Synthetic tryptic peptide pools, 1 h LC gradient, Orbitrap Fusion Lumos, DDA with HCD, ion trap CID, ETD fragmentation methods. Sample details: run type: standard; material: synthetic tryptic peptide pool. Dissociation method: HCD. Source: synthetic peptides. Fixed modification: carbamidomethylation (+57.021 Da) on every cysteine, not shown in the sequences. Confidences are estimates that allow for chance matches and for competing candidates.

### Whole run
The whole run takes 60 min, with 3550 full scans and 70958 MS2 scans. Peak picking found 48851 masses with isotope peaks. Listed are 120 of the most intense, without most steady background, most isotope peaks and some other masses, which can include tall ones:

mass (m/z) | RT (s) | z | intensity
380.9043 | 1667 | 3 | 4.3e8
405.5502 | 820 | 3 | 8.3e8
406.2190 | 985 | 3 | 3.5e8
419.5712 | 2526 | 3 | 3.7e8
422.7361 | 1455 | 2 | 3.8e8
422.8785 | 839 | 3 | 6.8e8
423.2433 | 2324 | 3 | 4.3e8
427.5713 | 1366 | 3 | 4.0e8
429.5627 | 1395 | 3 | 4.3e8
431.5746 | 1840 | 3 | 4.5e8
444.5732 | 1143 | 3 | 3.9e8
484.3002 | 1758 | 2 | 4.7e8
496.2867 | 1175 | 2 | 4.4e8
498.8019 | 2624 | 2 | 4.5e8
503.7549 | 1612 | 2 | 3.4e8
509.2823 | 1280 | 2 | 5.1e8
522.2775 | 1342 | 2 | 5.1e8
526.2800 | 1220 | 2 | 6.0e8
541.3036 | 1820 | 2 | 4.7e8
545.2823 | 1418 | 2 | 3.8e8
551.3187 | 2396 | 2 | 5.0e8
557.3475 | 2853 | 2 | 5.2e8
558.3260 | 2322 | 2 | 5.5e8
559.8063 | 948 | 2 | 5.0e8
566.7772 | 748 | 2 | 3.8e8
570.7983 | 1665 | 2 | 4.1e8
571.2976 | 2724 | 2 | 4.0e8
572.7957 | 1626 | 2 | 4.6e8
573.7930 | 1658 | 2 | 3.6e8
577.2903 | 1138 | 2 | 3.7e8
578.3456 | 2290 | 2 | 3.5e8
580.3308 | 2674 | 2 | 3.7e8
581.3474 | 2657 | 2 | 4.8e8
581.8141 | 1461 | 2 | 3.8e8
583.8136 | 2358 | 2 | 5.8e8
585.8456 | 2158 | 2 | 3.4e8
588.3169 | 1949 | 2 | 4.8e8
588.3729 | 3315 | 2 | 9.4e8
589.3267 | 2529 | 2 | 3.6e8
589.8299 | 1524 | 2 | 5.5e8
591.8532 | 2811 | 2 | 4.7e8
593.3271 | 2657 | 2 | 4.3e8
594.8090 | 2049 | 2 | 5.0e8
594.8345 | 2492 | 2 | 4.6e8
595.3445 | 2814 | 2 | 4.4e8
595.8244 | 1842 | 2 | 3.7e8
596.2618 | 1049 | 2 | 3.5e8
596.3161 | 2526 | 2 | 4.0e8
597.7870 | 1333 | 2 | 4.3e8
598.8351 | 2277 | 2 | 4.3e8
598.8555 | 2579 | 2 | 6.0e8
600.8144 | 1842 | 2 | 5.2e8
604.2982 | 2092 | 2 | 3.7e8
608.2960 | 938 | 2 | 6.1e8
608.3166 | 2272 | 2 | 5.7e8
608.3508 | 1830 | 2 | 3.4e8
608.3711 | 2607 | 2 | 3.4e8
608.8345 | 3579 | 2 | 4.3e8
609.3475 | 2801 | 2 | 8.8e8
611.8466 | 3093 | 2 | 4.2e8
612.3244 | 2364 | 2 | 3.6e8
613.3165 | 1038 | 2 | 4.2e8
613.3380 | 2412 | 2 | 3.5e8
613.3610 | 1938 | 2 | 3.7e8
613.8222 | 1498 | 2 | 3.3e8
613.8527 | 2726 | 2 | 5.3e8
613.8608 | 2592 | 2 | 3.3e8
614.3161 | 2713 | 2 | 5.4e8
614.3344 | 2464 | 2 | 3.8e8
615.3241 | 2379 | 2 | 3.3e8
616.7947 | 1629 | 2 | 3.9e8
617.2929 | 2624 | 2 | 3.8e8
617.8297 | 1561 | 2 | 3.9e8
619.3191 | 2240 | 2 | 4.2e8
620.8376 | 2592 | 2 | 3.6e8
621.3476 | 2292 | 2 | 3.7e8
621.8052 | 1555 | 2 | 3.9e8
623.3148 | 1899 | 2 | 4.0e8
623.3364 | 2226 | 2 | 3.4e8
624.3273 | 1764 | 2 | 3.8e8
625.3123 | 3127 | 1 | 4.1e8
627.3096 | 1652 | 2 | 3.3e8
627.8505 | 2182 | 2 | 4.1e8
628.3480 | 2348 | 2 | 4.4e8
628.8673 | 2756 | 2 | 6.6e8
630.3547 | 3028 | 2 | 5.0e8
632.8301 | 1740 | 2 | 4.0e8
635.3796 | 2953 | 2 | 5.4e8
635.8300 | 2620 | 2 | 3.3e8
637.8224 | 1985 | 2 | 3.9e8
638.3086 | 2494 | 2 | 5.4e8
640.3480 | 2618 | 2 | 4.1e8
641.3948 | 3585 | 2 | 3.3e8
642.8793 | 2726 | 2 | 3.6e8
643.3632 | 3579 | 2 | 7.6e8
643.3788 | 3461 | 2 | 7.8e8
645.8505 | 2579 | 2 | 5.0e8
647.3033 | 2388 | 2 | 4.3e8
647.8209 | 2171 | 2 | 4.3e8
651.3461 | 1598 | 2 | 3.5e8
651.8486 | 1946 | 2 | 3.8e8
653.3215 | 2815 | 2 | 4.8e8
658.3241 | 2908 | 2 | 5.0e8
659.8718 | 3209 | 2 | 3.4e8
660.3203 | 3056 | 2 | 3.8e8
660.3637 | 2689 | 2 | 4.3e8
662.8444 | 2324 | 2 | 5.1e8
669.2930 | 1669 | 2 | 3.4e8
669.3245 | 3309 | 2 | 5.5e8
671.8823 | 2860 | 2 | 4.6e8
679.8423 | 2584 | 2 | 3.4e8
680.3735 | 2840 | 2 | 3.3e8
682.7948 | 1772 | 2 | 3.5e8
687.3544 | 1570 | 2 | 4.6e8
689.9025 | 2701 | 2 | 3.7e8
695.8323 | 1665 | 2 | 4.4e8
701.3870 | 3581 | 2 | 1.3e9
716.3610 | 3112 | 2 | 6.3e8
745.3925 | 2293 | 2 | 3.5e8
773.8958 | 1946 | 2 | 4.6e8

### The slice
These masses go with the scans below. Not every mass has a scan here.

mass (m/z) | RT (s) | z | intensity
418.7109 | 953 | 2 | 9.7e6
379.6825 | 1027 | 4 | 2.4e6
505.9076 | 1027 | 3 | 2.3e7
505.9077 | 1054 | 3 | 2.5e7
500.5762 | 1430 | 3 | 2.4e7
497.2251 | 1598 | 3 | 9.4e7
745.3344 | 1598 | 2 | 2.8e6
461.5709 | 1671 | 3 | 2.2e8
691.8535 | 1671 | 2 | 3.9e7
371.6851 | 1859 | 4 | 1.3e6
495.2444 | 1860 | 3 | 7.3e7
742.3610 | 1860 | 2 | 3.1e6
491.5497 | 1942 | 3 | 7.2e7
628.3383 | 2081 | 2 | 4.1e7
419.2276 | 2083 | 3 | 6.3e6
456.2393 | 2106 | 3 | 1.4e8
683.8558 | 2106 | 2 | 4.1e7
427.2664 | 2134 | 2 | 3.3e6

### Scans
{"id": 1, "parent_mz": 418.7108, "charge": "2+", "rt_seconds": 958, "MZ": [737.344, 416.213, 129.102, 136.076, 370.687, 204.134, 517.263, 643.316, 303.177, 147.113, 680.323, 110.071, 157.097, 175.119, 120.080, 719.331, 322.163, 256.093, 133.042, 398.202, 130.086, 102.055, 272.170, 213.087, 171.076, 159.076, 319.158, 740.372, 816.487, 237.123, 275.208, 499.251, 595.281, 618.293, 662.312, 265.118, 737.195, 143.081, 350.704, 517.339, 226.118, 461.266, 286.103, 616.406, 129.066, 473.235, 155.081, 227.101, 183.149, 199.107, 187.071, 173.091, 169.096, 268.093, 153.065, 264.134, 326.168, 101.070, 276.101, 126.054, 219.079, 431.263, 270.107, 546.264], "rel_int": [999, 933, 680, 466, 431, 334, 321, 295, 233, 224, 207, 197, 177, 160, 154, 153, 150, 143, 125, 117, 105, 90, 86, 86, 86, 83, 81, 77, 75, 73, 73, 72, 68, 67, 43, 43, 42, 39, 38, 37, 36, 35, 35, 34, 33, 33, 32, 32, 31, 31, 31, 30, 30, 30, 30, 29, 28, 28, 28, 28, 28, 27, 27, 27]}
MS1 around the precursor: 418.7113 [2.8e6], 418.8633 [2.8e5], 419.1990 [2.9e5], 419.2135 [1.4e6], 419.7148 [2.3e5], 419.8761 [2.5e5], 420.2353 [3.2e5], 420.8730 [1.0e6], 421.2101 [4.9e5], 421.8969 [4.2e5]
Call: VGYTPDGK (99%)
Peaks accounted for:
- y1 +K, 147.113
- y2 +G, 204.134
- y3 +D, 319.158
- y4 +P, 416.213
- y5 +T, 517.263
- y6 +Y, 680.323
- y7 +G, 737.344
- b2 +VG, 157.097
- y1-17, 130.086
- y4-18, 398.202
- y5-18, 499.251
- y6-18, 662.312
- y7-18, 719.331
- a2, 129.102
- TP internal, 199.107
- PD internal, 213.087
- YT-28 internal, 237.123
- YT internal, 265.118
- PDG internal, 270.107
- Y immonium, 136.076

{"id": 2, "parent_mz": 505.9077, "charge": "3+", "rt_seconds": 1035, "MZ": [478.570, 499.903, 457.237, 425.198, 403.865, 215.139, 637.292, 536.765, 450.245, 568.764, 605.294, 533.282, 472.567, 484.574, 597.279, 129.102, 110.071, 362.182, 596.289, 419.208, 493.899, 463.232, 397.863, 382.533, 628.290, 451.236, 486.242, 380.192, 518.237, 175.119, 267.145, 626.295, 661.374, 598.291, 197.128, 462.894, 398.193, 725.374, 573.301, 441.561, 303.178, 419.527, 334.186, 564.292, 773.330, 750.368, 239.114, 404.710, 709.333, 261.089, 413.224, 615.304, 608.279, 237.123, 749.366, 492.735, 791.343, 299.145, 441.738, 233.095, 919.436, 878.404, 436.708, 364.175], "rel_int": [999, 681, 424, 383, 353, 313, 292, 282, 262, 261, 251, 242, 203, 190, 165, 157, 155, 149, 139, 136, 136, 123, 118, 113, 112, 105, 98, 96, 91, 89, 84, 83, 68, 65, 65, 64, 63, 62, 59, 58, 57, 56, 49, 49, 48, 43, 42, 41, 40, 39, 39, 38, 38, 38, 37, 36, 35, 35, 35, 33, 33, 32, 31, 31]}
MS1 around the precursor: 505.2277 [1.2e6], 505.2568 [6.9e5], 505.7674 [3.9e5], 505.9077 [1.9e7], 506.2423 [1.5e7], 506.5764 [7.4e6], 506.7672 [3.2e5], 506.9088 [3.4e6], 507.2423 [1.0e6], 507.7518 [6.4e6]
Call: EIHTYM[Oxidation]KM[Oxidation]FQR (99%)
Peaks accounted for:
- y1 +R, 175.119
- y2 +Q, 303.178
- y3 +F, 450.245
- y4 +M[Oxidation], 597.279
- y4^2, 299.145
- y5 +K, 725.374
- y6^2 +M[Oxidation], 436.708
- y7^2 +Y, 518.237
- y8^2 +T, 568.764
- y9^2 +H, 637.292
- y9^3, 425.198
- y10^3 +I, 462.894
- b3 +EIH, 380.192
- b6 +TYM[Oxidation], 791.343
- b7 +K, 919.436
- y4-64, 533.282
- y4-64^2, 267.145
- y5-64, 661.374
- y6-64^2, 404.710
- y7-64^2, 486.242
- y8-64^2, 536.765
- y9-64^2, 605.294
- y9-18^2, 628.290
- b3-18, 362.182
- b4-18, 463.232
- b5-18, 626.295
- b6-18, 773.330
- a2, 215.139
- precursor-64^3, 484.574
- precursor-18^3, 499.903
- H immonium, 110.071
- y4 M+1, 598.291

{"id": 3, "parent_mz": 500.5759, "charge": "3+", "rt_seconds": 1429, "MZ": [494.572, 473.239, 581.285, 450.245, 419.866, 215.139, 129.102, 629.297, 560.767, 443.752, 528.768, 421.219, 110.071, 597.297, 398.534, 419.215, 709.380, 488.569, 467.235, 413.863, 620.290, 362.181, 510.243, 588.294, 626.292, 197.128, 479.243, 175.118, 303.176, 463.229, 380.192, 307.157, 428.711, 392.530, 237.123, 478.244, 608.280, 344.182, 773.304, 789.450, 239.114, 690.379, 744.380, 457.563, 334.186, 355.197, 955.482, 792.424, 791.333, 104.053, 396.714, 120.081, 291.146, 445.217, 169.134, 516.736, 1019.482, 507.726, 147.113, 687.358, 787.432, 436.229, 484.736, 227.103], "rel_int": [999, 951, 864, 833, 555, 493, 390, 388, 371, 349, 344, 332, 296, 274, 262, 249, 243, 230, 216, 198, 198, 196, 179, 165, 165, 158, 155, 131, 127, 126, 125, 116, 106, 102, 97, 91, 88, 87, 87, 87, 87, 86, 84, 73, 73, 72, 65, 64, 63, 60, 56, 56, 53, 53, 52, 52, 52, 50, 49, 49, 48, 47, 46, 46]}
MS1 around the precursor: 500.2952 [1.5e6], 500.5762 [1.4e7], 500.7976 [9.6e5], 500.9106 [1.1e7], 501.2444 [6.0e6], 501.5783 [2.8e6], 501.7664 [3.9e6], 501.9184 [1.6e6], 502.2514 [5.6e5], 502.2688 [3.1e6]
Against scan 2, the neutral mass is about 16.00 Da lighter. Recurring here: scan 2's b3, b6, y1, y2 and y3. Moved by the same mass, divided by the ion's charge: scan 2's y4 to 581.285, y4^2 to 291.146, y5 to 709.380, y6^2 to 428.711, y7^2 to 510.243.
Call: EIHTYM[Oxidation]KMFQR (99%)
Peaks accounted for:
- y1 +R, 175.118
- y2 +Q, 303.176
- y3 +F, 450.245
- y4 +M, 581.285
- y4^2, 291.146
- y5 +K, 709.380
- y5^2, 355.197
- y6^2 +M[Oxidation], 428.711
- y7 +Y, 1019.482
- y7^2, 510.243
- y8^2 +T, 560.767
- y9^2 +H, 629.297
- y9^3, 419.866
- y10^3 +I, 457.563
- b3 +EIH, 380.192
- b6 +TYM[Oxidation], 791.333
- y6-64, 792.424
- y6-64^2, 396.714
- y7-64, 955.482
- y7-64^2, 478.244
- y8-64^2, 528.768
- y9-64^2, 597.297
- y9-18^2, 620.290
- b3-18, 362.181
- b4-18, 463.229
- b5-18, 626.292
- b8-18^2, 516.736
- a2, 215.139
- precursor-64^3, 479.243
- precursor-18^3, 494.572
- HT internal, 239.114
- M immonium, 104.053
- H immonium, 110.071
- F immonium, 120.081

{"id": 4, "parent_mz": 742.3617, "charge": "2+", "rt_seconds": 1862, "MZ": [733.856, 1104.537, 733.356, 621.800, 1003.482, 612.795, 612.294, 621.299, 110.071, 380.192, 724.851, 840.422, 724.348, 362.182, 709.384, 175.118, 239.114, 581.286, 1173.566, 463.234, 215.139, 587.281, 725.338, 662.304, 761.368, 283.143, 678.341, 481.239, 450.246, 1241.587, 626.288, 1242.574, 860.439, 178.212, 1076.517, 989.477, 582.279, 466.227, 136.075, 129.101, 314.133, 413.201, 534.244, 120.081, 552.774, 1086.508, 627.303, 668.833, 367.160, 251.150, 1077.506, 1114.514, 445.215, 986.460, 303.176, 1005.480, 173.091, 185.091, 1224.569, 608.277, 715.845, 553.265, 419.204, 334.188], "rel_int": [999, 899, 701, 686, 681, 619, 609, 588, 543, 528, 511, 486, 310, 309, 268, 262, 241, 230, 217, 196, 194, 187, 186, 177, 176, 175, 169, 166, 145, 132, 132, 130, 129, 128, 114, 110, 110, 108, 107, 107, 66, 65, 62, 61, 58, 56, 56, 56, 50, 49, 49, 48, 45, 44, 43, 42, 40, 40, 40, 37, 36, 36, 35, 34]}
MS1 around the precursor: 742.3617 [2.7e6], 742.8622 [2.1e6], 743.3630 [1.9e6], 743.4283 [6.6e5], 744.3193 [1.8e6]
Compared with scan 3, this peptide measures about 16.00 Da lighter. Shared peaks include that scan's b3, y1, y2, y3, y4 and y5. Shifted by that mass, divided by the ion's charge: that scan's y7 to 1003.482, y8^2 to 552.774, y9^2 to 621.299.
Call: EIHTYMKMFQR (99%)
Peaks accounted for:
- y1 +R, 175.118
- y2 +Q, 303.176
- y3 +F, 450.246
- y4 +M, 581.286
- y5 +K, 709.384
- y6 +M, 840.422
- y7 +Y, 1003.482
- y8 +T, 1104.537
- y8^2, 552.774
- y9 +H, 1241.587
- y9^2, 621.299
- b3 +EIH, 380.192
- b4 +T, 481.239
- y7-17, 986.460
- y8-18, 1086.508
- y9-17, 1224.569
- y9-18^2, 612.294
- y9-17^2, 612.795
- y10-18^2, 668.833
- b3-18, 362.182
- b4-18, 463.234
- b5-18, 626.288
- b9-18^2, 582.279
- a2, 215.139
- precursor-18^2, 733.356
- precursor-17^2, 733.856
- HT internal, 239.114
- IH internal, 251.150
- H immonium, 110.071
- F immonium, 120.081
- Y immonium, 136.075
- y9^2 M+1, 621.800
- b5-18 M+1, 627.303
- y9 M+1, 1242.574

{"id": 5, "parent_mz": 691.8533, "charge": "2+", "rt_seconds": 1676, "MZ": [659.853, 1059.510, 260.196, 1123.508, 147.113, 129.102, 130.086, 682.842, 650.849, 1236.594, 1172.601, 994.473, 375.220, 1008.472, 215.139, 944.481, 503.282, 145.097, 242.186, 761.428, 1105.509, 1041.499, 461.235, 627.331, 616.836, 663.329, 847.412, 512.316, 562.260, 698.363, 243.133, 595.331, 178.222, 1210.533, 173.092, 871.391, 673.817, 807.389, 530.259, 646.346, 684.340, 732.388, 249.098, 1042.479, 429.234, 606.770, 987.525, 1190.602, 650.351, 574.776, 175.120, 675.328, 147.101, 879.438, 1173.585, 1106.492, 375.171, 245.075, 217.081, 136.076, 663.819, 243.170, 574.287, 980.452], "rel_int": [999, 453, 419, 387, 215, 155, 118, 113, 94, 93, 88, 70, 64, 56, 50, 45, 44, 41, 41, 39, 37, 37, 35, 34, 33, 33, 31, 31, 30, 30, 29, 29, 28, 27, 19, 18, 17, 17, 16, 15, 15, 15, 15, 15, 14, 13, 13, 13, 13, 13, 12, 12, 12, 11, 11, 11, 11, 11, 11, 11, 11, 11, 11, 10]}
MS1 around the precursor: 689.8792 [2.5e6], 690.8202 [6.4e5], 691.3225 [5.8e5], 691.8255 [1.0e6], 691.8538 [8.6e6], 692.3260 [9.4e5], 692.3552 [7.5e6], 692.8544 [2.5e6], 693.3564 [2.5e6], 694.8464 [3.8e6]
Call: ELLRGM[Oxidation]YEDLK (99%)
Peaks accounted for:
- y1 +K, 147.113
- y2 +L, 260.196
- y3 +D, 375.220
- y7, 871.391
- y10^2 +LLR, 627.331
- b2 +EL, 243.133
- b4 +LR, 512.316
- b7 +GM[Oxidation]Y, 879.438
- b8 +E, 1008.472
- b9 +D, 1123.508
- b9^2, 562.260
- b10 +L, 1236.594
- y1-18, 129.102
- y1-17, 130.086
- y2-18, 242.186
- y2-17, 243.170
- y7-64, 807.389
- y10-64^2, 595.331
- b6-18, 698.363
- b8-64, 944.481
- b9-64, 1059.510
- b9-18, 1105.509
- b9-17, 1106.492
- b10-64, 1172.601
- a2, 215.139
- precursor-64^2, 659.853
- precursor-18^2, 682.842
- Y immonium, 136.076
- b10-64 M+1, 1173.585

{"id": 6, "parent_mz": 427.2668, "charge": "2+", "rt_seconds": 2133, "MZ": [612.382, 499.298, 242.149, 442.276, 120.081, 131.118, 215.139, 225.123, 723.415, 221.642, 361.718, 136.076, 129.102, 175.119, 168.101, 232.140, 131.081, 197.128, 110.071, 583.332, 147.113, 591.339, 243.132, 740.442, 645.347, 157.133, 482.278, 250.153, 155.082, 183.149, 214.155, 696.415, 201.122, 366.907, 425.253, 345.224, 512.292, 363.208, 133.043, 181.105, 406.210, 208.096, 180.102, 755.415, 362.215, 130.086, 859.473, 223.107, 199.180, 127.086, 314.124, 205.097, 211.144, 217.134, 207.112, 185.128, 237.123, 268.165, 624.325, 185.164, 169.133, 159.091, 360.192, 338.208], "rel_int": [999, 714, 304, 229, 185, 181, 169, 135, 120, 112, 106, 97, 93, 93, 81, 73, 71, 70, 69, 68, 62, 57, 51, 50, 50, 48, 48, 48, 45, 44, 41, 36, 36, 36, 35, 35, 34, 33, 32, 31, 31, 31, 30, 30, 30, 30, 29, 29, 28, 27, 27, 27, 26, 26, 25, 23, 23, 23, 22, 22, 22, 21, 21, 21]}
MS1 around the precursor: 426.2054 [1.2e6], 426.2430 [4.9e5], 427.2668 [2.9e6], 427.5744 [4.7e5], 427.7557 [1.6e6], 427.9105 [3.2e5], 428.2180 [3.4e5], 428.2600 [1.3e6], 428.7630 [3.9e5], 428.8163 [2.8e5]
Call: LQLGPLGR (99%)
Peaks accounted for:
- y1 +R, 175.119
- y2 +G, 232.140
- y3 +L, 345.224
- y4 +P, 442.276
- y4^2, 221.642
- y5 +G, 499.298
- y5^2, 250.153
- y6 +L, 612.382
- y7 +Q, 740.442
- b2 +LQ, 242.149
- y4-17, 425.253
- y7-17, 723.415
- y7-17^2, 362.215
- b2-17, 225.123
- b3-17, 338.208
- a2, 214.155
- GP-28 internal, 127.086
- GP internal, 155.082
- PL-28 internal, 183.149
- PL internal, 211.144
- LGP internal, 268.165

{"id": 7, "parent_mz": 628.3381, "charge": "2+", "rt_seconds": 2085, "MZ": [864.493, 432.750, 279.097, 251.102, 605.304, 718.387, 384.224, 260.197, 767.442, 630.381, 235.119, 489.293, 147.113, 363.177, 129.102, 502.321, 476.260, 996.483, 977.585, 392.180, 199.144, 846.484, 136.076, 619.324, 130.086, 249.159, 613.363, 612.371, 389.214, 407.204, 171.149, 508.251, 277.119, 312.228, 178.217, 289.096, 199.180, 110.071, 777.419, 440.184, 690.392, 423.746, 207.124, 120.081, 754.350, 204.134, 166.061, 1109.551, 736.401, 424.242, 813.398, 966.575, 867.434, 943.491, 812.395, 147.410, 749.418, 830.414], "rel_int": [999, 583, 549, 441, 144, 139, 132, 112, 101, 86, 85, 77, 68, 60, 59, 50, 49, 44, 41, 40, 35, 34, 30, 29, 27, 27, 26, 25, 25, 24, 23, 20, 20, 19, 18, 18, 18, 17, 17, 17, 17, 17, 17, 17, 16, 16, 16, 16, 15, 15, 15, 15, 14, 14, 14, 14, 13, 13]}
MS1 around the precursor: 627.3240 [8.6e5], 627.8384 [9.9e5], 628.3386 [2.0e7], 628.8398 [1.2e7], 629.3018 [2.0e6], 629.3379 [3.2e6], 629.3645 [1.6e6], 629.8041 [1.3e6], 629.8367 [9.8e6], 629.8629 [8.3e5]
Call: DYIPHQLELK (99%)
Peaks accounted for:
- y1 +K, 147.113
- y2 +L, 260.197
- y4 +LE, 502.321
- y5 +Q, 630.381
- y6 +H, 767.442
- y6^2, 384.224
- y7 +P, 864.493
- y7^2, 432.750
- y8 +I, 977.585
- y8^2, 489.293
- b2 +DY, 279.097
- b3 +I, 392.180
- b6 +PHQ, 754.350
- b7 +L, 867.434
- b8 +E, 996.483
- b9 +L, 1109.551
- y1-18, 129.102
- y1-17, 130.086
- y5-18, 612.371
- y7-18, 846.484
- y7-18^2, 423.746
- a2, 251.102
- PH-28 internal, 207.124
- PH internal, 235.119
- PHQ internal, 363.177
- IPHQ internal, 476.260
- HQLE internal, 508.251
- PHQLE internal, 605.304
- PHQLEL internal, 718.387
- H immonium, 110.071
- Y immonium, 136.076
- y7-18^2 M+1, 424.242

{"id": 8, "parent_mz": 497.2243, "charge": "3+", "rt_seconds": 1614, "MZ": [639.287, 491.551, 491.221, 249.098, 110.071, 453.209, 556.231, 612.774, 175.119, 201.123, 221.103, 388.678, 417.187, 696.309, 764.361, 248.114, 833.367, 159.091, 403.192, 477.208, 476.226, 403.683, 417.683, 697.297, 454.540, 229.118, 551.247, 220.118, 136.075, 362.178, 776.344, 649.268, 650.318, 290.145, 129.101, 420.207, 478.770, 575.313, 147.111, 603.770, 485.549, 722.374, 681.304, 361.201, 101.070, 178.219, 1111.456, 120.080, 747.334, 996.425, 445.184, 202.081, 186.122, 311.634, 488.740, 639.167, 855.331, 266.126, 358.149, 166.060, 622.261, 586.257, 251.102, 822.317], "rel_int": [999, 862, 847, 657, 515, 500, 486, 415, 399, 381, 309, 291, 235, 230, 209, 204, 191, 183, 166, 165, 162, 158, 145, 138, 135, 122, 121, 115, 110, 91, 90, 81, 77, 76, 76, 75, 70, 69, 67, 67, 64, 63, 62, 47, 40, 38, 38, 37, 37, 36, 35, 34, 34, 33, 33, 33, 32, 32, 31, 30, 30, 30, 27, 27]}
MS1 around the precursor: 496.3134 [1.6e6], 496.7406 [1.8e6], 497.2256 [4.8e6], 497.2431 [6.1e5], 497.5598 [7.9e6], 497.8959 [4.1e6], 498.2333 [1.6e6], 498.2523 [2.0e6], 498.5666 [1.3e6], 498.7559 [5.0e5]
Call: QHIDYGHWYDR (95%)
Peaks accounted for:
- y1 +R, 175.119
- y2 +D, 290.145
- y3 +Y, 453.209
- y4 +W, 639.287
- y5 +H, 776.344
- y5^2, 388.678
- y6 +G, 833.367
- y6^2, 417.187
- y7 +Y, 996.425
- y8 +D, 1111.456
- y8^2, 556.231
- y9^2 +I, 612.774
- y10^2 +H, 681.304
- y10^3, 454.540
- b2 +QH, 266.126
- y4-17, 622.261
- y4-17^2, 311.634
- y9-18^2, 603.770
- b2-18, 248.114
- b2-17, 249.098
- b3-18, 361.201
- b3-17, 362.178
- b4-18, 476.226
- b4-17, 477.208
- b6-18, 696.309
- b6-17, 697.297
- b7-17^2, 417.683
- b10-18^2, 649.268
- a1, 101.070
- precursor-18^3, 491.221
- precursor-17^3, 491.551
- ID-28 internal, 201.123
- ID internal, 229.118
- YGH internal, 358.149
- H immonium, 110.071
- Y immonium, 136.075
- W immonium, 159.091

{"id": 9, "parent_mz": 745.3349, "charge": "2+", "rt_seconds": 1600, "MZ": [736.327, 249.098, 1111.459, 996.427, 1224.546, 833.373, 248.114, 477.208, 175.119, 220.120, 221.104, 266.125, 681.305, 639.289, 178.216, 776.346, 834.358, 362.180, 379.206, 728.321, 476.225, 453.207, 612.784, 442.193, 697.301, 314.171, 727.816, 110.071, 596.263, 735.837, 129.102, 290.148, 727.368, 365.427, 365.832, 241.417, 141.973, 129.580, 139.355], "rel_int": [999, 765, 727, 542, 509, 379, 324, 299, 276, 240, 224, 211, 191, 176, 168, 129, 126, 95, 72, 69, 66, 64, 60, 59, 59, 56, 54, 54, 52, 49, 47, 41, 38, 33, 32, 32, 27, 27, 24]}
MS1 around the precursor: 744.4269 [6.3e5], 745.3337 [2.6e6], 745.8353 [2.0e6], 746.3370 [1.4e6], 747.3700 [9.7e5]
The same neutral mass as scan 8, at another charge and at about the same time. The peaks in common include scan 8's y3, y4, y5, y6, y7, y8, y9^2 and y10^2.
Call: QHIDYGHWYDR (95%)
Peaks accounted for:
- y1 +R, 175.119
- y2 +D, 290.148
- y3 +Y, 453.207
- y4 +W, 639.289
- y5 +H, 776.346
- y6 +G, 833.373
- y7 +Y, 996.427
- y8 +D, 1111.459
- y9 +I, 1224.546
- y9^2, 612.784
- y10^2 +H, 681.305
- b2 +QH, 266.125
- b3 +I, 379.206
- b2-18, 248.114
- b2-17, 249.098
- b3-17, 362.180
- b4-18, 476.225
- b4-17, 477.208
- b6-17, 697.301
- b7-17, 834.358
- precursor-18^2, 736.327
- H immonium, 110.071

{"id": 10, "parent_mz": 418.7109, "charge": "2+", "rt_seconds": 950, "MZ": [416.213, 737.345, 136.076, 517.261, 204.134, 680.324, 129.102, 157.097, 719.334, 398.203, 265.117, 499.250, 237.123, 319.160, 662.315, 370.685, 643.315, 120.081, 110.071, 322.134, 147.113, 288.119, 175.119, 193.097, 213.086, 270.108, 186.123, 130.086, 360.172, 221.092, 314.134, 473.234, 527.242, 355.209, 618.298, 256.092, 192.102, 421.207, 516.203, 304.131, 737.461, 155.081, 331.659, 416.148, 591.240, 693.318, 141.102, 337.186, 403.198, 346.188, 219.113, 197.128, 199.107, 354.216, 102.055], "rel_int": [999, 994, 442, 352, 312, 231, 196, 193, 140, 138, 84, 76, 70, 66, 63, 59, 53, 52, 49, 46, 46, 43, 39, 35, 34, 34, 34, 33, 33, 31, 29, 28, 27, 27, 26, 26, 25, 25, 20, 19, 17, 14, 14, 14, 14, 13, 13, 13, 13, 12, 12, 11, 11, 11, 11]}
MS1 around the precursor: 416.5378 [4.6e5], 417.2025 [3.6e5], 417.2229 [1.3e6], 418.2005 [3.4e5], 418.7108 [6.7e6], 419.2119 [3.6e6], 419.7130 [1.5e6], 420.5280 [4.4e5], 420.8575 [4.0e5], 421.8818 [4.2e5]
The same precursor as scan 1 and at about the same time. Recurring here: scan 1's b2, y1, y2, y3, y4, y5, y6 and y7.
Call: VGYTPDGK (99%)
Peaks accounted for:
- y1 +K, 147.113
- y2 +G, 204.134
- y3 +D, 319.160
- y4 +P, 416.213
- y5 +T, 517.261
- y6 +Y, 680.324
- y7 +G, 737.345
- b2 +VG, 157.097
- b4 +YT, 421.207
- y1-17, 130.086
- y2-18, 186.123
- y4-18, 398.203
- y5-18, 499.250
- y6-18, 662.315
- y6-18^2, 331.659
- y7-18, 719.334
- y7-18^2, 360.172
- b4-18, 403.198
- a2, 129.102
- GY-28 internal, 193.097
- TP internal, 199.107
- PD internal, 213.086
- GY internal, 221.092
- YT-28 internal, 237.123
- YT internal, 265.117
- PDG internal, 270.108
- GYT-18 internal, 304.131
- TPD internal, 314.134
- GYT internal, 322.134
- Y immonium, 136.076

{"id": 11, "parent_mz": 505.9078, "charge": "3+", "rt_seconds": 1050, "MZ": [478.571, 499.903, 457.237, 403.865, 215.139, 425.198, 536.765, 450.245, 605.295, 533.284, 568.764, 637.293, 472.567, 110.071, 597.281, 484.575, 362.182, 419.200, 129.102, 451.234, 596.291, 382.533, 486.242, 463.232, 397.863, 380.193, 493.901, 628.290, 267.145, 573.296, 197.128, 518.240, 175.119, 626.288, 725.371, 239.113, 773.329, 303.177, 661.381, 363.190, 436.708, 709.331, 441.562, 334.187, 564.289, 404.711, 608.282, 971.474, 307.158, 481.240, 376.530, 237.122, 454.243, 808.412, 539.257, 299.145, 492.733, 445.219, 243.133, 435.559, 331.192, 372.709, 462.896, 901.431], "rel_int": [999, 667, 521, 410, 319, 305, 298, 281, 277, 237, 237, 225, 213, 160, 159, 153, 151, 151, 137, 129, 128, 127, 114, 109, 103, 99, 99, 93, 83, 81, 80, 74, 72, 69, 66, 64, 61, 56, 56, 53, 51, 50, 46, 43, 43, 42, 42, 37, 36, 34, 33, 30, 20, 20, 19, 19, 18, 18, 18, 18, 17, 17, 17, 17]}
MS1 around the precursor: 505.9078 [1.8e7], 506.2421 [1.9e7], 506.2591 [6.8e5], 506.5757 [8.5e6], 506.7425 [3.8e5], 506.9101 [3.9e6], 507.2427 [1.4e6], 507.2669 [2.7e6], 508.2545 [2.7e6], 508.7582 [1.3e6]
Same precursor as scan 2 and at about the same time. The peaks in common include scan 2's y4^2, y5, y6^2, y7^2, y8^2, y9^2, y9^3 and y10^3.
Call: EIHTYM[Oxidation]KM[Oxidation]FQR (99%)
Peaks accounted for:
- y1 +R, 175.119
- y2 +Q, 303.177
- y3 +F, 450.245
- y4 +M[Oxidation], 597.281
- y4^2, 299.145
- y5 +K, 725.371
- y5^2, 363.190
- y6^2 +M[Oxidation], 436.708
- y7^2 +Y, 518.240
- y8^2 +T, 568.764
- y9^2 +H, 637.293
- y9^3, 425.198
- y10^3 +I, 462.896
- b2 +EI, 243.133
- b3 +H, 380.193
- b4 +T, 481.240
- y4-64, 533.284
- y4-64^2, 267.145
- y5-64, 661.381
- y5-64^2, 331.192
- y6-64, 808.412
- y6-64^2, 404.711
- y7-64, 971.474
- y7-64^2, 486.242
- y8-64^2, 536.765
- y9-64^2, 605.295
- y9-18^2, 628.290
- b3-18, 362.182
- b4-18, 463.232
- b5-18, 626.288
- b6-18, 773.329
- a2, 215.139
- precursor-64^3, 484.575
- precursor-18^3, 499.903
- H immonium, 110.071

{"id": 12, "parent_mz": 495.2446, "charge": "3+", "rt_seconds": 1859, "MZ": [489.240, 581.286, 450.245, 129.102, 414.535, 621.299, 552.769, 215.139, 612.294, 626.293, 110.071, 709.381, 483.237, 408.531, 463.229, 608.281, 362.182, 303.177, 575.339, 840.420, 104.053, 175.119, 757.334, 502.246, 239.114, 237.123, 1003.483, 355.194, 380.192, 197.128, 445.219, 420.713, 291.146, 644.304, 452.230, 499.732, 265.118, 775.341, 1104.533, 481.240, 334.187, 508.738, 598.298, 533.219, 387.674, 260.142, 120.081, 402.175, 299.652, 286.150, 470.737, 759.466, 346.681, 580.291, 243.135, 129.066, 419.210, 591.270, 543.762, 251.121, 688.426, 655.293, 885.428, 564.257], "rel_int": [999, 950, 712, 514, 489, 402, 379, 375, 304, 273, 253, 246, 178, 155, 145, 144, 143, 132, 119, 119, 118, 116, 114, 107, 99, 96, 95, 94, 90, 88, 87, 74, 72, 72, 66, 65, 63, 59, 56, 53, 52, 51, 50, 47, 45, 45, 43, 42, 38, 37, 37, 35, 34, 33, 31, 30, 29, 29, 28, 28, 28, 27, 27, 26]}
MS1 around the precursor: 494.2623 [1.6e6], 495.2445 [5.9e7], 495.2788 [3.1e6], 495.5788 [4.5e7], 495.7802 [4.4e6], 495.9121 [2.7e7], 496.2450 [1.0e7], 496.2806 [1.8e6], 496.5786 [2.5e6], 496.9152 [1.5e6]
Same neutral mass as scan 4, in a different charge state and at about the same time. Shared peaks include that scan's y3, y4, y5, y6, y7, y8, y8^2 and y9^2.
Call: EIHTYMKMFQR (99%)
Peaks accounted for:
- y1 +R, 175.119
- y2 +Q, 303.177
- y3 +F, 450.245
- y4 +M, 581.286
- y4^2, 291.146
- y5 +K, 709.381
- y5^2, 355.194
- y6 +M, 840.420
- y6^2, 420.713
- y7 +Y, 1003.483
- y7^2, 502.246
- y8 +T, 1104.533
- y8^2, 552.769
- y9^2 +H, 621.299
- y9^3, 414.535
- y10^3 +I, 452.230
- b2 +EI, 243.135
- b3 +H, 380.192
- b4 +T, 481.240
- b5 +Y, 644.304
- b6 +M, 775.341
- y2-17, 286.150
- y4-17, 564.257
- y5-17^2, 346.681
- y8-18^2, 543.762
- y9-18^2, 612.294
- b3-18, 362.182
- b4-18, 463.229
- b5-18, 626.293
- b6-18, 757.334
- b7-18, 885.428
- b8-18^2, 508.738
- a2, 215.139
- precursor-18^3, 489.240
- TY-28 internal, 237.123
- HT internal, 239.114
- MK internal, 260.142
- TY internal, 265.118
- HTY internal, 402.175
- HTYM internal, 533.219
- M immonium, 104.053
- H immonium, 110.071
- F immonium, 120.081

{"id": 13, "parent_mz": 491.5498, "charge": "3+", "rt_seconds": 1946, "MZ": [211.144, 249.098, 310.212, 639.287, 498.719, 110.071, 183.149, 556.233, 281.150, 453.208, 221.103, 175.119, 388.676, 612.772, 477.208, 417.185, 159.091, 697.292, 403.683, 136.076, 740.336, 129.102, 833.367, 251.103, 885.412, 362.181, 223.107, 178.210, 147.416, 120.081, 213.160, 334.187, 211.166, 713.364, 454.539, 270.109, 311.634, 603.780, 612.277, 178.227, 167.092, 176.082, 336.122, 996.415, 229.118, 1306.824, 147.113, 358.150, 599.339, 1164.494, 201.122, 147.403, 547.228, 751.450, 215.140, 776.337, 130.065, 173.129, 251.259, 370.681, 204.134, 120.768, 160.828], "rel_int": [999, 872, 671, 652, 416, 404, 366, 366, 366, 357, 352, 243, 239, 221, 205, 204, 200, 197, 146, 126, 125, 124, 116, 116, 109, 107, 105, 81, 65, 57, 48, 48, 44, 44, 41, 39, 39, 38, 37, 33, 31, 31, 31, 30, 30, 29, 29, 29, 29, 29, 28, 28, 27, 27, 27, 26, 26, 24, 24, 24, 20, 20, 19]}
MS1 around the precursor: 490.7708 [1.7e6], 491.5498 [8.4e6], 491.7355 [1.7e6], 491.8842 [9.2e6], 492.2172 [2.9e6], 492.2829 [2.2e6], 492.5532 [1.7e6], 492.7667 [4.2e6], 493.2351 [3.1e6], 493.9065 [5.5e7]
Compared with scan 8, this peptide measures about 17.02 Da lighter. Shared peaks include scan 8's y3, y4, y5^2, y6, y6^2, y8^2, y9^2 and y10^3. Moved by the same mass: that scan's b2 to 249.098.
Call: [Gln->pyro-Glu]-QHIDYGHWYDR (95%)
Peaks accounted for:
- y1 +R, 175.119
- y3 +YD, 453.208
- y4 +W, 639.287
- y5^2 +H, 388.676
- y6 +G, 833.367
- y6^2, 417.185
- y7^2 +Y, 498.719
- y8^2 +D, 556.233
- y9^2 +I, 612.772
- y10^3 +H, 454.539
- b2 +[Gln->pyro-Glu]-QH, 249.098
- b3 +I, 362.181
- b4 +D, 477.208
- b6 +YG, 697.292
- y8-18^2, 547.228
- b5-18^2, 311.634
- a2, 221.103
- a3, 334.187
- ID-28 internal, 201.122
- ID internal, 229.118
- DYG internal, 336.122
- YGH internal, 358.150
- H immonium, 110.071
- Y immonium, 136.076
- W immonium, 159.091

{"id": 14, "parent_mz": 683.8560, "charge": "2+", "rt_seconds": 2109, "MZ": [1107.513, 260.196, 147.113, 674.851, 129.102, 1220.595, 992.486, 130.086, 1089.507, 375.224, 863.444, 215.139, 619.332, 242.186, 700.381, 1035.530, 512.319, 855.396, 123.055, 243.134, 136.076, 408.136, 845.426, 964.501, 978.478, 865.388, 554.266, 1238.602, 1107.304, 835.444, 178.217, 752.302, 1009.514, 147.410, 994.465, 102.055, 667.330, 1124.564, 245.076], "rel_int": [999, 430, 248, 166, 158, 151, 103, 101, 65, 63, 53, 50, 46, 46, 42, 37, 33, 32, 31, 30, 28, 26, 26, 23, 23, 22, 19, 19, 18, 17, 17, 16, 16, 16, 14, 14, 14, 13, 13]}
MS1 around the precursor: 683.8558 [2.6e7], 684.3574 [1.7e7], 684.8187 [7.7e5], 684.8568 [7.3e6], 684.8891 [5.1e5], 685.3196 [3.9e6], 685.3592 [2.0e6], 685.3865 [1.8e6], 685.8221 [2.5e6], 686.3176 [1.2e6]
Compared with scan 5, this peptide measures about 15.99 Da lighter. The peaks in common include scan 5's b2, b4, y1, y2 and y3. Shifted by that mass, divided by the ion's charge: that scan's b7 to 863.444, b8 to 992.486, b9 to 1107.513, b9^2 to 554.266, b10 to 1220.595.
Call: ELLRGMYEDLK (99%)
Peaks accounted for:
- y1 +K, 147.113
- y2 +L, 260.196
- y3 +D, 375.224
- y5 +YE, 667.330
- y7 +GM, 855.396
- y10^2 +LLR, 619.332
- b2 +EL, 243.134
- b4 +LR, 512.319
- b6 +GM, 700.381
- b7 +Y, 863.444
- b8 +E, 992.486
- b9 +D, 1107.513
- b9^2, 554.266
- b10 +L, 1220.595
- y1-18, 129.102
- y1-17, 130.086
- y2-18, 242.186
- y8-17, 994.465
- b7-18, 845.426
- b9-18, 1089.507
- a1, 102.055
- a2, 215.139
- a7, 835.444
- a8, 964.501
- precursor-18^2, 674.851
- ED internal, 245.076
- YED internal, 408.136
- Y immonium, 136.076

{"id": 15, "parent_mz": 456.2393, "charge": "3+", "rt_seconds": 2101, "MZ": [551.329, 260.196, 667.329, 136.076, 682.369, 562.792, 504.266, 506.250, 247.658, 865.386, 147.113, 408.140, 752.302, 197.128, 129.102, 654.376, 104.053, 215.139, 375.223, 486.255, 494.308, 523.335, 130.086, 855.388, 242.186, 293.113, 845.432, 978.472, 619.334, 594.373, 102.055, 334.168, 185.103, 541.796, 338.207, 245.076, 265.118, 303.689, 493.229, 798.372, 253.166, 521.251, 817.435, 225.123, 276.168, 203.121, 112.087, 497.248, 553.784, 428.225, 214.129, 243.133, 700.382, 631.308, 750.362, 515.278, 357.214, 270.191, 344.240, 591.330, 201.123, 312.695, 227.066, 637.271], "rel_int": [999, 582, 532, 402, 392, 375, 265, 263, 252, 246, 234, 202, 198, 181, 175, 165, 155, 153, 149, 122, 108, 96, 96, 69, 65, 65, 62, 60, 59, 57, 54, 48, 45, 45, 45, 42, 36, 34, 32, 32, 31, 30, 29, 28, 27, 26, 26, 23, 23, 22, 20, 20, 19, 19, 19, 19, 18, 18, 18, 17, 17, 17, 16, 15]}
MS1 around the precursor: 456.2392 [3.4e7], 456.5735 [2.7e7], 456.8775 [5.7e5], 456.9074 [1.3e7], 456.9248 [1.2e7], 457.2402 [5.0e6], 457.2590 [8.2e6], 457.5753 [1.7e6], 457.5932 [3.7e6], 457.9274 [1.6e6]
Same neutral mass as scan 14, at another charge and at about the same time. The peaks in common include that scan's b2, b6, y1, y2, y3, y5, y7 and y10^2.
Call: ELLRGMYEDLK (99%)
Peaks accounted for:
- y1 +K, 147.113
- y2 +L, 260.196
- y3 +D, 375.223
- y4 +E, 504.266
- y5 +Y, 667.329
- y5^2, 334.168
- y6 +M, 798.372
- y7 +G, 855.388
- y8^2 +R, 506.250
- y9^2 +L, 562.792
- y10^2 +L, 619.334
- b2 +EL, 243.133
- b6, 700.382
- y1-18, 129.102
- y1-17, 130.086
- y2-18, 242.186
- y3-18, 357.214
- y4-18, 486.255
- y8-18^2, 497.248
- y9-18^2, 553.784
- b2-18, 225.123
- b3-18, 338.207
- b4-18, 494.308
- b4-18^2, 247.658
- b5-18, 551.329
- b5-18^2, 276.168
- b6-18, 682.369
- b7-18, 845.432
- a1, 102.055
- a2, 215.139
- RG internal, 214.129
- ED-18 internal, 227.066
- ED internal, 245.076
- YE-28 internal, 265.118
- LR internal, 270.191
- YE internal, 293.113
- YED internal, 408.140
- M immonium, 104.053
- R-17 immonium, 112.087
- Y immonium, 136.076

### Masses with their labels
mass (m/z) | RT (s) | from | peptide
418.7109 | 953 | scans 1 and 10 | VGYTPDGK
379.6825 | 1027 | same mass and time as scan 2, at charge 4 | EIHTYM[Oxidation]KM[Oxidation]FQR
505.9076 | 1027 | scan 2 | EIHTYM[Oxidation]KM[Oxidation]FQR
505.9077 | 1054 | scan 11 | EIHTYM[Oxidation]KM[Oxidation]FQR
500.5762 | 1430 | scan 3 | EIHTYM[Oxidation]KMFQR
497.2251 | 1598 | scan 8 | QHIDYGHWYDR
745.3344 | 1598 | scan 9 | QHIDYGHWYDR
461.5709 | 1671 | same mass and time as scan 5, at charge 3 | ELLRGM[Oxidation]YEDLK
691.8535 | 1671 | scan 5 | ELLRGM[Oxidation]YEDLK
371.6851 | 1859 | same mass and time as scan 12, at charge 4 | EIHTYMKMFQR
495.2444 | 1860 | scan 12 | EIHTYMKMFQR
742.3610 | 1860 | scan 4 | EIHTYMKMFQR
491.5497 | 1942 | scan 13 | [Gln->pyro-Glu]-QHIDYGHWYDR
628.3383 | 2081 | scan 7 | DYIPHQLELK
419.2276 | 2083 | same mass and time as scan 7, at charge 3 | DYIPHQLELK
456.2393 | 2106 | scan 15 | ELLRGMYEDLK
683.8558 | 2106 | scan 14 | ELLRGMYEDLK
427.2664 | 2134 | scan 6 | LQLGPLGR